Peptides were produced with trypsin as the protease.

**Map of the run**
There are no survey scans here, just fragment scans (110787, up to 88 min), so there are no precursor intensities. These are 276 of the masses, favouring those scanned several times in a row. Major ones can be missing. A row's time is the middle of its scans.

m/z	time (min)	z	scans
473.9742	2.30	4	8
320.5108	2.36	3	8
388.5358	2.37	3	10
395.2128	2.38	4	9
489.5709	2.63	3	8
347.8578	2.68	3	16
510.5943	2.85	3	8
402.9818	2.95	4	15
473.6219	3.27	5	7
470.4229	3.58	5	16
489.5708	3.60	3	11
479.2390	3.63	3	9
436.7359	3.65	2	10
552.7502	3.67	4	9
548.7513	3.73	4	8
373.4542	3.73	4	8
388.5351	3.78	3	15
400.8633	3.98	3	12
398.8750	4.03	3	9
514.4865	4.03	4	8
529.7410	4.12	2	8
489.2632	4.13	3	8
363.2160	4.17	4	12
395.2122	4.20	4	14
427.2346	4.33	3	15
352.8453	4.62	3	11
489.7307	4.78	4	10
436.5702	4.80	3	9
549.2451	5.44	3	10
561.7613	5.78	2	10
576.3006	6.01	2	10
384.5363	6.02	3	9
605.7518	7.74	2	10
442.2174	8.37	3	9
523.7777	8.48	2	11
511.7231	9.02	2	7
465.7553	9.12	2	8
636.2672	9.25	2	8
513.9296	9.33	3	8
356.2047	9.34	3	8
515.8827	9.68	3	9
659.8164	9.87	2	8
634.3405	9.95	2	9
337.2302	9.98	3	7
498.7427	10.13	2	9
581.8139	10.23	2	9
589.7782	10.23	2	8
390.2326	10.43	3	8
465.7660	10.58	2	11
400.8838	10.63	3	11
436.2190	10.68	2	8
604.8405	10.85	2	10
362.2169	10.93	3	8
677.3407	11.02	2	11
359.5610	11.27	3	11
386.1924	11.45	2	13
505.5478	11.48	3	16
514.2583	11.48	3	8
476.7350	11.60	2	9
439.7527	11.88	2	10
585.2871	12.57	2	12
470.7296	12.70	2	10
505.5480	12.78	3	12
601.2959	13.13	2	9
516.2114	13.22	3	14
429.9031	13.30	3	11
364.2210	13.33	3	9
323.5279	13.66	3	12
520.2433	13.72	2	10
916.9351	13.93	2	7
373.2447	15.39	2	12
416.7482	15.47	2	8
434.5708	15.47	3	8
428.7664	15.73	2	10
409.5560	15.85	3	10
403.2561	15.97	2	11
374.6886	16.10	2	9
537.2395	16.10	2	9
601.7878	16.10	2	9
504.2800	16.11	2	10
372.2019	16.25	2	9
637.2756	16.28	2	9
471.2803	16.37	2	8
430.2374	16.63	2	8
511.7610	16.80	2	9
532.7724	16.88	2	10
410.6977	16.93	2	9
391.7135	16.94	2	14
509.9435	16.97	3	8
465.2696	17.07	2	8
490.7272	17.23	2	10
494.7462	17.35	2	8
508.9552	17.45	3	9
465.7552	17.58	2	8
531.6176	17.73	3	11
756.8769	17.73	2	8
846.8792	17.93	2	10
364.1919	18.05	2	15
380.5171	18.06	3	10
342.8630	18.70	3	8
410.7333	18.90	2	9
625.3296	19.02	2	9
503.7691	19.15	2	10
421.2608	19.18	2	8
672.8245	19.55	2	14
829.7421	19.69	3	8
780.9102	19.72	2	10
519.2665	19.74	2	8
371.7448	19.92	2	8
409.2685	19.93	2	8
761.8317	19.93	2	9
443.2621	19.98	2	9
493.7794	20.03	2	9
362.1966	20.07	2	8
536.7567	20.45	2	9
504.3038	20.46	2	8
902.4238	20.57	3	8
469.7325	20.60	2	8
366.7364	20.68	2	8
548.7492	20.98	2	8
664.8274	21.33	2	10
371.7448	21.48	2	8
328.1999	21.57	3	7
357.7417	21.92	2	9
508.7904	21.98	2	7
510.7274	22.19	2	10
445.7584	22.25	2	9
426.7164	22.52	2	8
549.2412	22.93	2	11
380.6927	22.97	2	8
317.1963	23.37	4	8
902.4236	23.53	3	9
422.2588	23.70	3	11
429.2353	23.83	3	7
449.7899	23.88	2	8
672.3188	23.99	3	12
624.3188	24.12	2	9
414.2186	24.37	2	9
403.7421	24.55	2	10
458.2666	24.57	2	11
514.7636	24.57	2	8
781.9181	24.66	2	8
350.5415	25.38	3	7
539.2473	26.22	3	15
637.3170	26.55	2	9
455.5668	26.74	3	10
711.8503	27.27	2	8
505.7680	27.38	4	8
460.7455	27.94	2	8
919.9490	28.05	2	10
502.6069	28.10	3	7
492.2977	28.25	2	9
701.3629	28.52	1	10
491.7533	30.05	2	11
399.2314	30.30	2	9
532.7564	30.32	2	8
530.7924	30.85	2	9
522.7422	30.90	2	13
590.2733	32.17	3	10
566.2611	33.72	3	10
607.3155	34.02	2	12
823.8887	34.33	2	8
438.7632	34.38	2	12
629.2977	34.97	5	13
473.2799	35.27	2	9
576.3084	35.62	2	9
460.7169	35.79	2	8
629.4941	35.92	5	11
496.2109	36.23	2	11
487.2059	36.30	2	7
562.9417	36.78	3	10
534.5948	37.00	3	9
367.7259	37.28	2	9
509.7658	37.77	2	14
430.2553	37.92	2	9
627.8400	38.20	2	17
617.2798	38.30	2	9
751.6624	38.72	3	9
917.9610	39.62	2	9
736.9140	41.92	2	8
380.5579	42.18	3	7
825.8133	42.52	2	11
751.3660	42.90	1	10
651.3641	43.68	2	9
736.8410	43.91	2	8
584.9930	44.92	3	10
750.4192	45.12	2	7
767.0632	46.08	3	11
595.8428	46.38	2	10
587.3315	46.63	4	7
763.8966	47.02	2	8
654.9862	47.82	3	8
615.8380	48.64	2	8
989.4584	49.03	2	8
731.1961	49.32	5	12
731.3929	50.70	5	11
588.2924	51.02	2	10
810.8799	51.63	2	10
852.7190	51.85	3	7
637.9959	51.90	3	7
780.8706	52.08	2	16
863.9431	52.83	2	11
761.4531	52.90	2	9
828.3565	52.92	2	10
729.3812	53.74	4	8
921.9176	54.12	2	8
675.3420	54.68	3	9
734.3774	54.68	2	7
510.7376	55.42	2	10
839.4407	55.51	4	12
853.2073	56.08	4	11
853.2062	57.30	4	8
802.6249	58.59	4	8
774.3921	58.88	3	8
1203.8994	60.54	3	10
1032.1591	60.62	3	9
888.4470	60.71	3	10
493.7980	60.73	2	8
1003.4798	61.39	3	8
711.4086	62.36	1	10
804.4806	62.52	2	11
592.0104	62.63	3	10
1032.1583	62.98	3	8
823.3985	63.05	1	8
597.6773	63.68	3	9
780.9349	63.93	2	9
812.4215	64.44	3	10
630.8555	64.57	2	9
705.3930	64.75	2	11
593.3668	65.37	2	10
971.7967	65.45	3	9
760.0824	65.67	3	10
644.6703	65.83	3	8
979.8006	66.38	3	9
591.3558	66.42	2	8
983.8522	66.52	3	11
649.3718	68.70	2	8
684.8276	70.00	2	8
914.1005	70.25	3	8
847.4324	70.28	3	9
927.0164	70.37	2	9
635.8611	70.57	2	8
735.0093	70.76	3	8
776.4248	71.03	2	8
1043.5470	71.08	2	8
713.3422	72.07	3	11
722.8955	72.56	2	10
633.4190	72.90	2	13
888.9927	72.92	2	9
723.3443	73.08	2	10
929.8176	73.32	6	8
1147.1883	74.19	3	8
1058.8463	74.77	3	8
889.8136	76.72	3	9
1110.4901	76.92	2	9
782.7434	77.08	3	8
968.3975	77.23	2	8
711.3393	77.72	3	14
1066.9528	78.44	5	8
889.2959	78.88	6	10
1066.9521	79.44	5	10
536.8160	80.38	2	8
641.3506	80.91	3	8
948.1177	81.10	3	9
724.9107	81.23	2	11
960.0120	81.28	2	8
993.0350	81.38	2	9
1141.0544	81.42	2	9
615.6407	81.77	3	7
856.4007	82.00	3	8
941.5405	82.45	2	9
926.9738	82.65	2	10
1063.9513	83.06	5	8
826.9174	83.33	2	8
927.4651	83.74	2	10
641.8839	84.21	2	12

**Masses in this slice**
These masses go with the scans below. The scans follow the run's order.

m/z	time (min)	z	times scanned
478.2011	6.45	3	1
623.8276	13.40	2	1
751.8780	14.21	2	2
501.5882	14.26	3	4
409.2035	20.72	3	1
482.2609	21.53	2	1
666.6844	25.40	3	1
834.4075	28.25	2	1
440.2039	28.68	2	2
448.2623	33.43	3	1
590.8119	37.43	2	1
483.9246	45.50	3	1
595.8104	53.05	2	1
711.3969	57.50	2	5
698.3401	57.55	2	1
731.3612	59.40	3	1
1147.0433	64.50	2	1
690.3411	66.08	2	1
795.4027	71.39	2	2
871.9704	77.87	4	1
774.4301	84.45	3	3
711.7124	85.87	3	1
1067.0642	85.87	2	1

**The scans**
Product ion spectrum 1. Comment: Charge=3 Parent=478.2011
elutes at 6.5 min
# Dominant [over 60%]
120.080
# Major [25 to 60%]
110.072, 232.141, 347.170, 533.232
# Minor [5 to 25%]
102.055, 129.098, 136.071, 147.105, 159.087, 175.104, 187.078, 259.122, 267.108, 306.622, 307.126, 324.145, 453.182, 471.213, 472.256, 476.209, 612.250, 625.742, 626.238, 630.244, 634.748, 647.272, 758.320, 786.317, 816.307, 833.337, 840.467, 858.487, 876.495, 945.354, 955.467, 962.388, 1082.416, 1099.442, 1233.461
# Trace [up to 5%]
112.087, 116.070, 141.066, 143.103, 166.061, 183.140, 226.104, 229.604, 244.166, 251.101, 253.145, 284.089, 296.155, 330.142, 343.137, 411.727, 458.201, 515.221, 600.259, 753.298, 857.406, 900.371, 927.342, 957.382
Possible identities: {"FWHEGENGEDGR": "near certain, 99%"}
Annotated peaks: 102.055 [Imm-E], 110.072 [Imm-H], 112.087 [Imm-R-NH3], 120.080 [Imm-F], 229.604 [y4-H2O^2], 232.141 [y2], 267.108 [HE internal], 324.145 [y6^2], 330.142 [y3-NH3], 347.170 [y3], 458.201 [y4-H2O], 471.213 [b3], 476.209 [y4], 515.221 [y5-H2O], 533.232 [y5], 600.259 [b4], 630.244 [y6-NH3], 634.748 [y11-NH3^2], 647.272 [y6], 758.320 [y7-H2O], 786.317 [b6], 816.307 [y8-NH3], 833.337 [y8], 900.371 [b7], 945.354 [y9-NH3], 957.382 [b8], 962.388 [y9], 1082.416 [y10-NH3], 1099.442 [y10]

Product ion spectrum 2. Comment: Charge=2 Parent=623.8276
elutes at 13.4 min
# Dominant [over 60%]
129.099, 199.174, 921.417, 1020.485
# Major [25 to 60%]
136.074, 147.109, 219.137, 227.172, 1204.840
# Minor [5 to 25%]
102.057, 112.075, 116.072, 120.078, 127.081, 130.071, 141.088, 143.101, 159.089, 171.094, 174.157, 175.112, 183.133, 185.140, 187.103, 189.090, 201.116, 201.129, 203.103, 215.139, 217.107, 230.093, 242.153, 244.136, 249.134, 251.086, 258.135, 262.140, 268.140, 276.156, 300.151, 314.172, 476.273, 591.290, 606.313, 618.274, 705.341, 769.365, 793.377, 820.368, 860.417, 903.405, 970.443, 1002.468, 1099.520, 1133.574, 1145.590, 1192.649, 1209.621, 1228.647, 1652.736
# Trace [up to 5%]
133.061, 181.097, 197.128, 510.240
Possible identities: {"IIVTDNDSIEK": "near certain, 99%"}
Annotated peaks: 102.057 [Imm-E], 227.172 [b2], 276.156 [y2], 476.273 [y4], 591.290 [y5], 705.341 [y6], 820.368 [y7], 903.405 [y8-H2O], 921.417 [y8], 1002.468 [y9-H2O], 1020.485 [y9], 1133.574 [y10]

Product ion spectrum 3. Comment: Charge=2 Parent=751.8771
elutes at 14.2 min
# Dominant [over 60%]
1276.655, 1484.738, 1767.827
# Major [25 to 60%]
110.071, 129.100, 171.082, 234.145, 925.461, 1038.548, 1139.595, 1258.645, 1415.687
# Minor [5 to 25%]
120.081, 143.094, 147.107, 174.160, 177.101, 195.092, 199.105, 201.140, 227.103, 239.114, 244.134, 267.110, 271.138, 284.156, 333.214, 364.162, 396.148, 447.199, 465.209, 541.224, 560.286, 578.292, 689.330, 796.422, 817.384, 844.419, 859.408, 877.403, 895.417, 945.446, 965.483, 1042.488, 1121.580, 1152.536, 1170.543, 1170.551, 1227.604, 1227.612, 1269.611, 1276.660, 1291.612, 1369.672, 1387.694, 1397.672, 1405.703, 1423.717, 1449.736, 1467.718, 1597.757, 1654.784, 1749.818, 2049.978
Possible identities: {"PEHTIESTFQVSK": "near certain, 99%"}
Annotated peaks: 110.071 [Imm-H], 120.081 [Imm-F], 227.103 [b2], 234.145 [y2], 239.114 [HT internal], 267.110 [EH internal], 333.214 [y3], 364.162 [b3], 447.199 [b4-H2O], 465.209 [b4], 560.286 [b5-H2O], 578.292 [b5], 689.330 [b6-H2O], 796.422 [y7], 877.403 [b8-H2O], 895.417 [b8], 925.461 [y8], 1038.548 [y9], 1042.488 [b9], 1121.580 [y10-H2O], 1139.595 [y10], 1152.536 [b10-H2O], 1170.543 [b10], 1258.645 [y11-H2O], 1269.611 [b11], 1276.655 [y11], 1387.694 [y12-H2O], 1405.703 [y12]

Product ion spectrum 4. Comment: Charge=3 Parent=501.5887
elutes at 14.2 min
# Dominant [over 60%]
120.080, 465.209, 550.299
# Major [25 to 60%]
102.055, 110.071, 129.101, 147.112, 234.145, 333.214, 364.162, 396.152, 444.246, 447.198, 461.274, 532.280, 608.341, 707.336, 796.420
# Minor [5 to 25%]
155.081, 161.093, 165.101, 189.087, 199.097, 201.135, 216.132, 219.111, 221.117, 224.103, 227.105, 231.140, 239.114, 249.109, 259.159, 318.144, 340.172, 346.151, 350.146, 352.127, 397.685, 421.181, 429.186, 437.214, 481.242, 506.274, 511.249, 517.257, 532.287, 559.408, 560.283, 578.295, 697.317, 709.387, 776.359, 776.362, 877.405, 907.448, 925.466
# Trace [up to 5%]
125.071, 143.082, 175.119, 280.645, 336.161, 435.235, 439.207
The same neutral mass as scan 3, in a different charge state and at about the same time. Shared peaks include scan 3's b2, b3, b4, b5, y2, y3, y7 and y8.
Possible identities: {"PEHTIESTFQVSK": "near certain, 99%"}
Annotated peaks: 102.055 [Imm-E], 110.071 [Imm-H], 120.080 [Imm-F], 129.101 [y1-H2O], 147.112 [y1], 161.093 [ST-CO internal], 189.087 [ST internal], 216.132 [y2-H2O], 224.103 [b4-H2O^2], 227.105 [b2], 231.140 [y4^2], 234.145 [y2], 239.114 [HT internal], 280.645 [b5-H2O^2], 333.214 [y3], 346.151 [b3-H2O], 364.162 [b3], 397.685 [b7^2], 437.214 [a4], 439.207 [b8-H2O^2], 444.246 [y4-NH3], 447.198 [b4-H2O], 461.274 [y4], 465.209 [b4], 481.242 [EHTI internal], 550.299 [a5], 560.283 [b5-H2O], 578.295 [b5], 608.341 [y5], 707.336 [b6], 709.387 [y6], 776.359 [b7-H2O], 796.420 [y7], 877.405 [b8-H2O], 907.448 [y8-H2O], 925.466 [y8]

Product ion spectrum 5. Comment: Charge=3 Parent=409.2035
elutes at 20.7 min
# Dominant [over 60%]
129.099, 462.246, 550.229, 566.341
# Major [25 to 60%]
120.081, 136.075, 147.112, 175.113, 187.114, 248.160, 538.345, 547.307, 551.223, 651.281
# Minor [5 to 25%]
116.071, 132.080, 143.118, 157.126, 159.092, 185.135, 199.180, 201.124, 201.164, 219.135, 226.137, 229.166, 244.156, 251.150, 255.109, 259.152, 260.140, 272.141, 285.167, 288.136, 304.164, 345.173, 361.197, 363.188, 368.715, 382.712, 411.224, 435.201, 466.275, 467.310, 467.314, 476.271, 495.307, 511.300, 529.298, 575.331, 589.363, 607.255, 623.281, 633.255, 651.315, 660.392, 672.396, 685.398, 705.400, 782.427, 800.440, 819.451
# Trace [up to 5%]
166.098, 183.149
Possible identities: {"DRYDTITWR": "near certain, 98%"}
Annotated peaks: 136.075 [Imm-Y], 159.092 [Imm-W], 255.109 [b2-NH3], 361.197 [y2], 435.201 [b3], 462.246 [y3], 550.229 [b4], 575.331 [y4], 623.281 [a5], 633.255 [b5-H2O], 651.281 [b5]

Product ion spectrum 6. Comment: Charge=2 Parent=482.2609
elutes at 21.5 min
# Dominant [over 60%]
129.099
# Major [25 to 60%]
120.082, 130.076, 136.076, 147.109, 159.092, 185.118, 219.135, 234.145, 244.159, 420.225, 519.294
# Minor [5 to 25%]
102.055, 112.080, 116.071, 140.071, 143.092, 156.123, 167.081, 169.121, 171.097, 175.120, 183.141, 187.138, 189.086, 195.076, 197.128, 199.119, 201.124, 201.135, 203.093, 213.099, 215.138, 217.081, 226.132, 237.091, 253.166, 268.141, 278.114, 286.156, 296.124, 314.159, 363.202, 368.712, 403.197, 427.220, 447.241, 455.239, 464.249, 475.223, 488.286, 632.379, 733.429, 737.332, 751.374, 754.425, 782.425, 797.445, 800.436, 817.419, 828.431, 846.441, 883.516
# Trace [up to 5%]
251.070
Possible identities: {"ETTLVWSK": "near certain, 99%"}
Annotated peaks: 102.055 [a1], 159.092 [Imm-W], 234.145 [y2], 403.197 [y3-NH3], 420.225 [y3], 427.220 [b4-H2O], 519.294 [y4], 632.379 [y5], 733.429 [y6], 817.419 [b7]

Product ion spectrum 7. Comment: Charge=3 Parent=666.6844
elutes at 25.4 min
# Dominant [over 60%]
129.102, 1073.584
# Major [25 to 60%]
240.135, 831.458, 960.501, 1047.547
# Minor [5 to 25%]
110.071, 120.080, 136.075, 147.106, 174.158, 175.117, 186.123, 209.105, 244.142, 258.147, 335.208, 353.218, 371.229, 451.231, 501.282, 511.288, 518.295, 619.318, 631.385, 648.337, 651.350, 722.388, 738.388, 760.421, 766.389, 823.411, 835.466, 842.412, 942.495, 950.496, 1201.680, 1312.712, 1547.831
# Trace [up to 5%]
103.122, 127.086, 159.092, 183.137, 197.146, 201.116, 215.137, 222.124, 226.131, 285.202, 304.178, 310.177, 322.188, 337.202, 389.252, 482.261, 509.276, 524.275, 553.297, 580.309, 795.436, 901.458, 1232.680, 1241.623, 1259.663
Possible identities: {"HALEPAFGKPDLAAAQAYK": "near certain, 99%"}
Annotated peaks: 110.071 [Imm-H], 120.080 [Imm-F], 129.102 [y1-H2O], 136.075 [Imm-Y], 209.105 [b2], 304.178 [b3-H2O], 310.177 [y2], 322.188 [b3], 451.231 [b4], 501.282 [PAFGK internal], 509.276 [y4], 524.275 [y10^2], 580.309 [y5], 619.318 [b6], 651.350 [y6], 722.388 [y7], 766.389 [b7], 823.411 [b8], 835.466 [y8], 950.496 [y9], 1047.547 [y10], 1232.680 [y12], 1259.663 [b12-NH3], 1547.831 [y15]

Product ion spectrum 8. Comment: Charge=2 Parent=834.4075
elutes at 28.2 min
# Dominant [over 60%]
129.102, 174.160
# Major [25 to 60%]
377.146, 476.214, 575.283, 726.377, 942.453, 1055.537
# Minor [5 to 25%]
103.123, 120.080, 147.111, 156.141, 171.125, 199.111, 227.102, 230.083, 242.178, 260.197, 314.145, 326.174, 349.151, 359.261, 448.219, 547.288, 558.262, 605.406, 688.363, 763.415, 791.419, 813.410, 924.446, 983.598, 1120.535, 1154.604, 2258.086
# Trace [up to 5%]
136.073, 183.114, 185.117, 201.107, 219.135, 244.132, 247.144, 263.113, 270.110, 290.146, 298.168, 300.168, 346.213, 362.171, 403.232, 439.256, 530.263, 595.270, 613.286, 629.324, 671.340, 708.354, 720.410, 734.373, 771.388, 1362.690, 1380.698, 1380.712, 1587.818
Possible identities: {"FVDM(+15.99)ITCLYTCVLK isolated at M+3": "long shot, 30%"}
Annotated peaks: 120.080 [Imm-F], 129.102 [y1-H2O], 136.073 [Imm-Y], 147.111 [y1], 247.144 [b2], 260.197 [y2], 359.261 [y3], 362.171 [b3], 726.377 [y6], 924.446 [y8-H2O]

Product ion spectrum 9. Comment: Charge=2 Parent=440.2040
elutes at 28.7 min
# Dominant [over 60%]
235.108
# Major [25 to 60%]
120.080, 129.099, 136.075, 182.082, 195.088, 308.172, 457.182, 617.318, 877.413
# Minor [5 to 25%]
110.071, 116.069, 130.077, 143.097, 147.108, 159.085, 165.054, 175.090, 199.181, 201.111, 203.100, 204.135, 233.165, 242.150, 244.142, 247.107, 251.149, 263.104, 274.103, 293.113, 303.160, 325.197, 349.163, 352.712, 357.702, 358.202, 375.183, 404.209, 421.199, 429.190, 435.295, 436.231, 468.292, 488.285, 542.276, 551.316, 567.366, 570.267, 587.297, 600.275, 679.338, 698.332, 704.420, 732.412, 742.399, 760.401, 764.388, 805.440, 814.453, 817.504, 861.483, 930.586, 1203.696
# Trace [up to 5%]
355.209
Possible identities: {"DFGHIQY": "very likely, 95%"}
Annotated peaks: 110.071 [Imm-H], 120.080 [Imm-F], 136.075 [Imm-Y], 182.082 [y1], 235.108 [a2], 263.104 [b2], 293.113 [y2-NH3], 308.172 [GHI internal], 429.190 [a4], 436.231 [GHIQ internal], 457.182 [b4], 542.276 [y4-H2O], 570.267 [b5], 600.275 [y5-NH3], 698.332 [b6], 764.388 [y6]

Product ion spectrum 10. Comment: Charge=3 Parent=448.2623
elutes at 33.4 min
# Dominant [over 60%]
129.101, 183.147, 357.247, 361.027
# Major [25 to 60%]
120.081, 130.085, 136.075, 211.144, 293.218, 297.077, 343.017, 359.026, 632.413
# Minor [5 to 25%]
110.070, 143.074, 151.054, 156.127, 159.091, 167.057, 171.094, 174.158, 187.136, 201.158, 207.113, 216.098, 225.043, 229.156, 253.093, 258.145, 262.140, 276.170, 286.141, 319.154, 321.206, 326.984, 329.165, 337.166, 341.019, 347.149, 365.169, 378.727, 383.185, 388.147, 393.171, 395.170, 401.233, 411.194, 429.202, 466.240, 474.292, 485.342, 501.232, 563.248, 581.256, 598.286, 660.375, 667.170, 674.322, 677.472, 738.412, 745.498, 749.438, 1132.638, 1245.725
Possible identities: {"PLGDTNIFKPIK": "near certain, 99%"}
Annotated peaks: 120.081 [Imm-F], 129.101 [y1-H2O], 130.085 [y1-NH3], 183.147 [a2], 211.144 [b2], 286.141 [LGD internal], 357.247 [y3], 383.185 [b4], 388.147 [GDTN internal], 485.342 [y4], 581.256 [b6-NH3], 598.286 [b6], 632.413 [y5], 745.498 [y6], 1132.638 [y10], 1245.725 [y11]

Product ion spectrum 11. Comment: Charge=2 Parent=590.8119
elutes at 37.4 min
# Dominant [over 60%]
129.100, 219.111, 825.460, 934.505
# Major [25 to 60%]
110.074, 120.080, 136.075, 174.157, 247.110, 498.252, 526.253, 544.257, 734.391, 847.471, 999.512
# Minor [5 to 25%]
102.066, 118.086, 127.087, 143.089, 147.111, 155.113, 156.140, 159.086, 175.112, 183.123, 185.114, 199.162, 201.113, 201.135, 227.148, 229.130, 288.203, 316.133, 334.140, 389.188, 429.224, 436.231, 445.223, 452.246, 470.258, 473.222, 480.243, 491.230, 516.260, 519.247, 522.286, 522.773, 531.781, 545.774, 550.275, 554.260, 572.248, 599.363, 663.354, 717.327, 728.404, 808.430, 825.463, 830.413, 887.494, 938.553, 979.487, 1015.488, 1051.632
Possible identities: {"M(+15.99)VSIAINGFGR": "near certain, 99%"}
Annotated peaks: 120.080 [Imm-F], 247.110 [b2], 316.133 [b3-H2O], 334.140 [b3], 436.231 [y4], 550.275 [y5], 663.354 [y6], 734.391 [y7], 847.471 [y8], 934.505 [y9]

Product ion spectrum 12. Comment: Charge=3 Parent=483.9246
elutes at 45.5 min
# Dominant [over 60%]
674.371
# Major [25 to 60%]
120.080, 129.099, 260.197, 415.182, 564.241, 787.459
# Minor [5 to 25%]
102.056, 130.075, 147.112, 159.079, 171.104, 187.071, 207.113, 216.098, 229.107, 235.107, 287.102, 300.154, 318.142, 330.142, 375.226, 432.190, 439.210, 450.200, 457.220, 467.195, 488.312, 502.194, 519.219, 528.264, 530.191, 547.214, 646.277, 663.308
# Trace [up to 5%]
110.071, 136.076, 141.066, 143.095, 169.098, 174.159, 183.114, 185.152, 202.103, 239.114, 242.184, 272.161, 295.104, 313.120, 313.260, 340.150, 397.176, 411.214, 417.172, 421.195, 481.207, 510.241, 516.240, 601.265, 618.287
Possible identities: {"FSTNNVIGEIDIK": "near certain, 99%"}
Annotated peaks: 102.056 [Imm-E], 120.080 [Imm-F], 147.112 [y1], 187.071 [GE internal], 207.113 [a2], 216.098 [TN internal], 235.107 [b2], 260.197 [y2], 300.154 [IGE internal], 318.142 [b3-H2O], 330.142 [TNN internal], 375.226 [y3], 415.182 [GEID internal], 417.172 [STNN internal], 432.190 [b4-H2O], 450.200 [b4], 488.312 [y4], 547.214 [b5-NH3], 564.241 [b5], 646.277 [b6-NH3], 663.308 [b6], 674.371 [y6], 787.459 [y7]

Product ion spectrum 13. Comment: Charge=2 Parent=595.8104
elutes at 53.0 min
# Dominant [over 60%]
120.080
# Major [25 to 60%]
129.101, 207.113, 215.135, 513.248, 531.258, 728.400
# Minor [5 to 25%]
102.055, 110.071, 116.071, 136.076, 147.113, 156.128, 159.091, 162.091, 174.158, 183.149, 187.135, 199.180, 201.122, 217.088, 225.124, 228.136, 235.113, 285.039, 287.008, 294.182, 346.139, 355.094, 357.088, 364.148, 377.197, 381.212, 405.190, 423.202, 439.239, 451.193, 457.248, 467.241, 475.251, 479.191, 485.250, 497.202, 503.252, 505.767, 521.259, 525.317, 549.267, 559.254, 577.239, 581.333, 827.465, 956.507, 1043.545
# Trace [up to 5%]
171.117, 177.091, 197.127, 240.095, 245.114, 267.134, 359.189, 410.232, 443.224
Possible identities: {"FSEVFSISFK": "near certain, 99%"}
Annotated peaks: 102.055 [Imm-E], 120.080 [Imm-F], 129.101 [y1-H2O], 147.113 [y1], 207.113 [a2], 294.182 [y2], 346.139 [b3-H2O], 364.148 [b3], 381.212 [y3], 581.333 [y5], 728.400 [y6], 827.465 [y7], 956.507 [y8], 1043.545 [y9]

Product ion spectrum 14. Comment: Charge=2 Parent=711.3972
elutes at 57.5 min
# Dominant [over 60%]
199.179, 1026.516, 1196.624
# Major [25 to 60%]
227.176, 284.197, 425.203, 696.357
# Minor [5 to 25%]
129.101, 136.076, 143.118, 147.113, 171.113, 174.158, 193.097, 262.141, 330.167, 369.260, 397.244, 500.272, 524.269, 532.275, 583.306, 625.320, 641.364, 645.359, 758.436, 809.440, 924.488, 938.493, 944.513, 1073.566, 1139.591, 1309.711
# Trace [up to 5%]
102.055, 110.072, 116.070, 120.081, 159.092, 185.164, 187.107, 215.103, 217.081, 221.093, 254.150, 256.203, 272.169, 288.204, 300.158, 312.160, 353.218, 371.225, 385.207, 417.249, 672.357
Possible identities: {"ILGLSELATVYDK": "near certain, 98%"}
Annotated peaks: 102.055 [Imm-E], 129.101 [y1-H2O], 136.076 [Imm-Y], 143.118 [LG-CO internal], 147.113 [y1], 171.113 [LG internal], 199.179 [a2], 217.081 [SE internal], 227.176 [b2], 256.203 [a3], 262.141 [y2], 284.197 [b3], 330.167 [LSE internal], 425.203 [y3], 524.269 [y4], 625.320 [y5], 696.357 [y6], 809.440 [y7]

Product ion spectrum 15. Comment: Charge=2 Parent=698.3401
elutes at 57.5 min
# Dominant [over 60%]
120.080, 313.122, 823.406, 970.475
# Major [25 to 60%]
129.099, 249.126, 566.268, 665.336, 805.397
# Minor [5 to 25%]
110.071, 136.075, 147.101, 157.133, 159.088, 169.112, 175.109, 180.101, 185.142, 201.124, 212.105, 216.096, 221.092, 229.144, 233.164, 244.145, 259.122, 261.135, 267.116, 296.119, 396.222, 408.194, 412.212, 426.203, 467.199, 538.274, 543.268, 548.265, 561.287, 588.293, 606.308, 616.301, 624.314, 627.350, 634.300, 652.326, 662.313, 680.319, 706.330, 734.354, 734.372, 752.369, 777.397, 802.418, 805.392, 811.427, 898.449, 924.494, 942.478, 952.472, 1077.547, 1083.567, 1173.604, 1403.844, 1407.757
Possible identities: {"ASHGGGVVSAFIM(+15.99)F": "near certain, 99%"}
Annotated peaks: 110.071 [Imm-H], 120.080 [Imm-F], 313.122 [y2], 408.194 [y3-H2O], 426.203 [y3], 467.199 [b6], 538.274 [a7], 566.268 [b7], 665.336 [b8], 734.354 [b9-H2O], 752.369 [b9], 805.397 [b10-H2O], 823.406 [b10], 942.478 [a11], 952.472 [b11-H2O], 970.475 [b11], 1083.567 [b12], 1173.604 [y12-CH4SO]

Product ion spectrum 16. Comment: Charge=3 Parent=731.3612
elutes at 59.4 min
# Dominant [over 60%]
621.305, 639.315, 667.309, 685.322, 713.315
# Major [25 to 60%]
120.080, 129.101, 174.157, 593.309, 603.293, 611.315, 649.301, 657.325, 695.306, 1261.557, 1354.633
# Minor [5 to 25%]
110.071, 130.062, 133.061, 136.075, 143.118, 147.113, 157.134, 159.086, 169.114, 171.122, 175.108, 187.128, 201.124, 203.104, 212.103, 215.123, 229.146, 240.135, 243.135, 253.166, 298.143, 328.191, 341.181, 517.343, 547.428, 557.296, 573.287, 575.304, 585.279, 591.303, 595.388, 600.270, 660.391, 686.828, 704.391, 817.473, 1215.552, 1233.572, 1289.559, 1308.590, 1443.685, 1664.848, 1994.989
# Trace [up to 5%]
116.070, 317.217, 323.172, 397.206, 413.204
Possible identities: no peptide assigned

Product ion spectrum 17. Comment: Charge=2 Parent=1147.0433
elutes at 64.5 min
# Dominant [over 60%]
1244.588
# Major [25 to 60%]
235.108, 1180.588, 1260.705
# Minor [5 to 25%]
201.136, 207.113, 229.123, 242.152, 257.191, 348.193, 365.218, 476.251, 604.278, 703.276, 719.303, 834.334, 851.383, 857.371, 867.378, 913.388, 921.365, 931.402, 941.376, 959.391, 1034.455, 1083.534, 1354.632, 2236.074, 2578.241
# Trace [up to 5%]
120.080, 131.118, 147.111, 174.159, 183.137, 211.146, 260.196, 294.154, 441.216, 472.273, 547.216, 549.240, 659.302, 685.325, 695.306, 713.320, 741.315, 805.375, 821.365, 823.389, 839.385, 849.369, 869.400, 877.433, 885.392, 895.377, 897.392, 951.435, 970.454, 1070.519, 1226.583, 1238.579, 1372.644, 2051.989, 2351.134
Possible identities: {"GDWSKSFLQPLLSDDYFM(+15.99)K": "near certain, 99%"}
Annotated peaks: 120.080 [Imm-F], 147.111 [y1], 294.154 [y2], 348.193 [SFL internal], 441.216 [y3], 476.251 [SFLQ internal], 604.278 [y4], 719.303 [y5], 834.334 [y6], 857.371 [y7-CH4SO], 921.365 [y7], 970.454 [y8-CH4SO], 1034.455 [y8], 1083.534 [y9-CH4SO], 1180.588 [y10-CH4SO], 1226.583 [y10-H2O], 1244.588 [y10], 1354.632 [y11-H2O], 1372.644 [y11], 2236.074 [y18]

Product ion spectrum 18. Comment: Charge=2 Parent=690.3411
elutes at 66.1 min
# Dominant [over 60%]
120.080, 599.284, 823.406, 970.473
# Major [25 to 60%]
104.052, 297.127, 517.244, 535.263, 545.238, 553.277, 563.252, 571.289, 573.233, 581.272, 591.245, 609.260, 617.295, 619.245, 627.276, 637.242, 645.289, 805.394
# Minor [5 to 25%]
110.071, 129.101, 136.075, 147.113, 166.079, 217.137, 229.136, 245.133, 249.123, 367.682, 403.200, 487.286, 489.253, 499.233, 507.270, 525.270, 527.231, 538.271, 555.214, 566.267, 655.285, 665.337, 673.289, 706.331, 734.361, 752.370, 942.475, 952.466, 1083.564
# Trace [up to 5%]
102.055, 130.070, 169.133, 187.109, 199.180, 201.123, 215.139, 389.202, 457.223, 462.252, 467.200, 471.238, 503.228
Against scan 15, the neutral mass is about 16.00 Da lighter. Recurring here: that scan's b6, b7, b8, b9, b10, b11 and b12. Moved by the same mass: that scan's y2 to 297.127.
Possible identities: {"ASHGGGVVSAFIMF": "near certain, 99%"}
Annotated peaks: 104.052 [Imm-M], 110.071 [Imm-H], 120.080 [Imm-F], 297.127 [y2], 367.682 [b9-H2O^2], 403.200 [b10-H2O^2], 467.200 [b6], 538.271 [a7], 566.267 [b7], 665.337 [b8], 734.361 [b9-H2O], 752.370 [b9], 805.394 [b10-H2O], 823.406 [b10], 942.475 [a11], 952.466 [b11-H2O], 970.473 [b11], 1083.564 [b12]

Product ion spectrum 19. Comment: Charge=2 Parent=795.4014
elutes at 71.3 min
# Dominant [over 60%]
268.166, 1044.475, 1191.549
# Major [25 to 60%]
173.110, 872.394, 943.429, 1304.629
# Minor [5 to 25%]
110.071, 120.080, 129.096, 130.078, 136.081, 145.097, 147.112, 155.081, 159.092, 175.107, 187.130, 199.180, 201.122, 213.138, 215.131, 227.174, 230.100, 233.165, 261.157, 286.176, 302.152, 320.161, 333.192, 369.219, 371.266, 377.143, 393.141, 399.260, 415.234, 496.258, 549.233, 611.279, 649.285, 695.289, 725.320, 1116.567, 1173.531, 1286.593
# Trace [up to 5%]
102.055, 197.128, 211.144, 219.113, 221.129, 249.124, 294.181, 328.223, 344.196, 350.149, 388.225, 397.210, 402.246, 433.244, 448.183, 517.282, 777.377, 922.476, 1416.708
Possible identities: {"ATILFTAFNDYWK": "near certain, 99%"}
Annotated peaks: 120.080 [Imm-F], 145.097 [a2], 147.112 [y1], 155.081 [b2-H2O], 159.092 [Imm-W], 199.180 [IL-CO internal], 219.113 [AF internal], 221.129 [FT-CO internal], 227.174 [IL internal], 249.124 [FT internal], 268.166 [b3-H2O], 286.176 [b3], 302.152 [FTA-H2O internal], 320.161 [FTA internal], 328.223 [TIL internal], 333.192 [y2], 350.149 [YW internal], 371.266 [a4], 377.143 [FND internal], 393.141 [NDY internal], 399.260 [b4], 433.244 [LFTA internal], 448.183 [AFND internal], 496.258 [y3], 611.279 [y4], 725.320 [y5], 872.394 [y6], 943.429 [y7], 1044.475 [y8], 1173.531 [y9-H2O], 1191.549 [y9], 1304.629 [y10]

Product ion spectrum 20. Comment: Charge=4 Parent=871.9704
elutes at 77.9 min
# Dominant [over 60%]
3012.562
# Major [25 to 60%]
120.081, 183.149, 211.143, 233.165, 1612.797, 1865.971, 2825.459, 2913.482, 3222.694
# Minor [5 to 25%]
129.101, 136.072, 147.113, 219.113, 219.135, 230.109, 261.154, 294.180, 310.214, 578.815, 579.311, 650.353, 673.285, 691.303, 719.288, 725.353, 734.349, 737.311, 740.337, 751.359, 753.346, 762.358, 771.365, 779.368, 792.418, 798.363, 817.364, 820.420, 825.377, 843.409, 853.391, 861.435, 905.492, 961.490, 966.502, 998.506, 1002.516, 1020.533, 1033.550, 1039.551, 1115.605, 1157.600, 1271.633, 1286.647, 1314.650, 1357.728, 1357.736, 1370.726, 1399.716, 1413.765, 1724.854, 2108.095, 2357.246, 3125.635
Possible identities: {"FLPIVSPFHSHLLEPANALIEHDLAAAGVEFK isolated at M+2": "near certain, 98%"}
Annotated peaks: 120.081 [Imm-F], 129.101 [y1-H2O], 147.113 [y1], 183.149 [LP-CO internal], 211.143 [LP internal], 233.165 [a2], 294.180 [y2], 310.214 [PIV internal], 579.311 [y5], 650.353 [y6], 792.418 [y8], 1002.516 [y10-H2O], 1020.533 [y10], 1033.550 [b19-H2O^2], 1157.600 [y11], 1286.647 [y12], 1357.736 [b12-H2O], 1399.716 [y13], 1865.971 [y18], 2108.095 [y20], 2913.482 [y27], 3012.562 [y28], 3125.635 [y29], 3222.694 [y30]

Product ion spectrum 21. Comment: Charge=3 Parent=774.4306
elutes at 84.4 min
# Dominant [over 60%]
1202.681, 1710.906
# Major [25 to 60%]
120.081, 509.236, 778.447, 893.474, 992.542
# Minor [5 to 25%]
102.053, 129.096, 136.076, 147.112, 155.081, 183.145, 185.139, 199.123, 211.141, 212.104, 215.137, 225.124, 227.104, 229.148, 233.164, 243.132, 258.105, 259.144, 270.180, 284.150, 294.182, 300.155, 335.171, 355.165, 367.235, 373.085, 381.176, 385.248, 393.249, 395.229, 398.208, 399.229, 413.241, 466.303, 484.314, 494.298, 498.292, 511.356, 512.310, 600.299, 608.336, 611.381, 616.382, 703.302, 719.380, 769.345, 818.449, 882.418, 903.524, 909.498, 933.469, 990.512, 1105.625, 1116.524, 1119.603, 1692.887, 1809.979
Possible identities: {"EIGLVVPGPEQPLVDGISQVFK": "near certain, 99%"}
Annotated peaks: 102.053 [a1], 120.081 [Imm-F], 147.112 [y1], 155.081 [PG internal], 215.137 [a2], 225.124 [b2-H2O], 227.104 [PE internal], 243.132 [b2], 270.180 [GLV internal], 294.182 [y2], 300.155 [b3], 381.176 [PGPE internal], 385.248 [a4], 393.249 [y3], 395.229 [b4-H2O], 413.241 [b4], 484.314 [a5], 494.298 [b5-H2O], 509.236 [PGPEQ internal], 512.310 [b5], 608.336 [y5], 611.381 [b6], 778.447 [y7], 893.474 [y8], 992.542 [y9], 1105.625 [y10], 1119.603 [b11], 1202.681 [y11], 1692.887 [y16-H2O], 1710.906 [y16], 1809.979 [y17]

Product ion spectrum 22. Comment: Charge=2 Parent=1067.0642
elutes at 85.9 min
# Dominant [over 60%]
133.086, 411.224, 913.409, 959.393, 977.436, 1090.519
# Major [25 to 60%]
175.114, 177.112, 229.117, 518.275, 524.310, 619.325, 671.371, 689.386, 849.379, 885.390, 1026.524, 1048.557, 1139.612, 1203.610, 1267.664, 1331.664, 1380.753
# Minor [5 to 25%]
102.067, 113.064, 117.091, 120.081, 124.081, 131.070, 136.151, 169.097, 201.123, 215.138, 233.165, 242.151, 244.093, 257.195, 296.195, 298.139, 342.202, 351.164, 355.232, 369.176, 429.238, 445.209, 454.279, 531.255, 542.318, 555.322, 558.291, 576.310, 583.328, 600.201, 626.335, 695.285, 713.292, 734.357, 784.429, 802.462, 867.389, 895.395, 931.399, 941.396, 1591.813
Possible identities: {"DLLSLFLQLIQDDTPM(+15.99)VR": "near certain, 99%"}
Annotated peaks: 120.081 [Imm-F], 201.123 [a2], 229.117 [b2], 242.151 [LQ internal], 244.093 [QD internal], 342.202 [b3], 355.232 [LQL internal], 411.224 [b4-H2O], 429.238 [b4], 445.209 [TPM(+15.99)V internal], 454.279 [y4-CH4SO], 518.275 [y4], 524.310 [b5-H2O], 542.318 [b5], 555.322 [y5-CH4SO], 619.325 [y5], 671.371 [b6-H2O], 689.386 [b6], 734.357 [y6], 802.462 [b7], 849.379 [y7], 977.436 [y8], 1026.524 [y9-CH4SO], 1090.519 [y9], 1139.612 [y10-CH4SO], 1203.610 [y10], 1267.664 [y11-CH4SO], 1331.664 [y11], 1380.753 [y12-CH4SO], 1591.813 [y13]

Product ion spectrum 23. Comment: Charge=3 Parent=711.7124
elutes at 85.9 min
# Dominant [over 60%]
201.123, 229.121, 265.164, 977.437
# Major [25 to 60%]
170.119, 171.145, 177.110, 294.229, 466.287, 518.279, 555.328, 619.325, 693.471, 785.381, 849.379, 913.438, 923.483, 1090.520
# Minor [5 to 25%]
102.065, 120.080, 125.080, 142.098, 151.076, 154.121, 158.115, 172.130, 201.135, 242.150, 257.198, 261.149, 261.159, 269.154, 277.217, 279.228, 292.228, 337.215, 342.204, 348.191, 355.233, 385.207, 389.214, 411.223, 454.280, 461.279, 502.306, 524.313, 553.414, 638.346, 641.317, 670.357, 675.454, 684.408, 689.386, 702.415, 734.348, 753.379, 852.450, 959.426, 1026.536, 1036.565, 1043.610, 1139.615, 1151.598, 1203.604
The same neutral mass as scan 22, at another charge and at about the same time. Recurring here: scan 22's b6, y4, y5, y6, y7, y8, y9 and y10.
Possible identities: {"DLLSLFLQLIQDDTPM(+15.99)VR": "near certain, 99%"}
Annotated peaks: 120.080 [Imm-F], 201.123 [a2], 229.121 [b2], 342.204 [b3], 348.191 [SLF internal], 355.233 [LQL internal], 411.223 [b4-H2O], 454.280 [y4-CH4SO], 461.279 [LSLF internal], 502.306 [LFLQ internal], 518.279 [y4], 524.313 [b5-H2O], 555.328 [y5-CH4SO], 619.325 [y5], 670.357 [y6-CH4SO], 689.386 [b6], 734.348 [y6], 785.381 [y7-CH4SO], 849.379 [y7], 913.438 [y8-CH4SO], 959.426 [y8-H2O], 977.437 [y8], 1043.610 [b9], 1090.520 [y9], 1203.604 [y10]

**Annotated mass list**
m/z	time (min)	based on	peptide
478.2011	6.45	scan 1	FWHEGENGEDGR
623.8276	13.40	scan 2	IIVTDNDSIEK
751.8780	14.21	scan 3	PEHTIESTFQVSK
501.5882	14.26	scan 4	PEHTIESTFQVSK
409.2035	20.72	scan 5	DRYDTITWR
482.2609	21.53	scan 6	ETTLVWSK
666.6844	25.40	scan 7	HALEPAFGKPDLAAAQAYK
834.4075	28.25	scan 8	FVDM(+15.99)ITCLYTCVLK isolated at M+3 (only a guess)
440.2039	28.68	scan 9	DFGHIQY
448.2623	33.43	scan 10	PLGDTNIFKPIK
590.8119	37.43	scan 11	M(+15.99)VSIAINGFGR
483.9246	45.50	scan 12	FSTNNVIGEIDIK
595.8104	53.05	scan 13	FSEVFSISFK
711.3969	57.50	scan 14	ILGLSELATVYDK
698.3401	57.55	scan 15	ASHGGGVVSAFIM(+15.99)F
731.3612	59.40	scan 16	unlabelled
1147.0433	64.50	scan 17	GDWSKSFLQPLLSDDYFM(+15.99)K
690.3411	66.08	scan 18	ASHGGGVVSAFIMF
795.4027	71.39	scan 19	ATILFTAFNDYWK
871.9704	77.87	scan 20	FLPIVSPFHSHLLEPANALIEHDLAAAGVEFK isolated at M+2
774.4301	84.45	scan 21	EIGLVVPGPEQPLVDGISQVFK
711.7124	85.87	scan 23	DLLSLFLQLIQDDTPM(+15.99)VR
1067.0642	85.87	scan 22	DLLSLFLQLIQDDTPM(+15.99)VR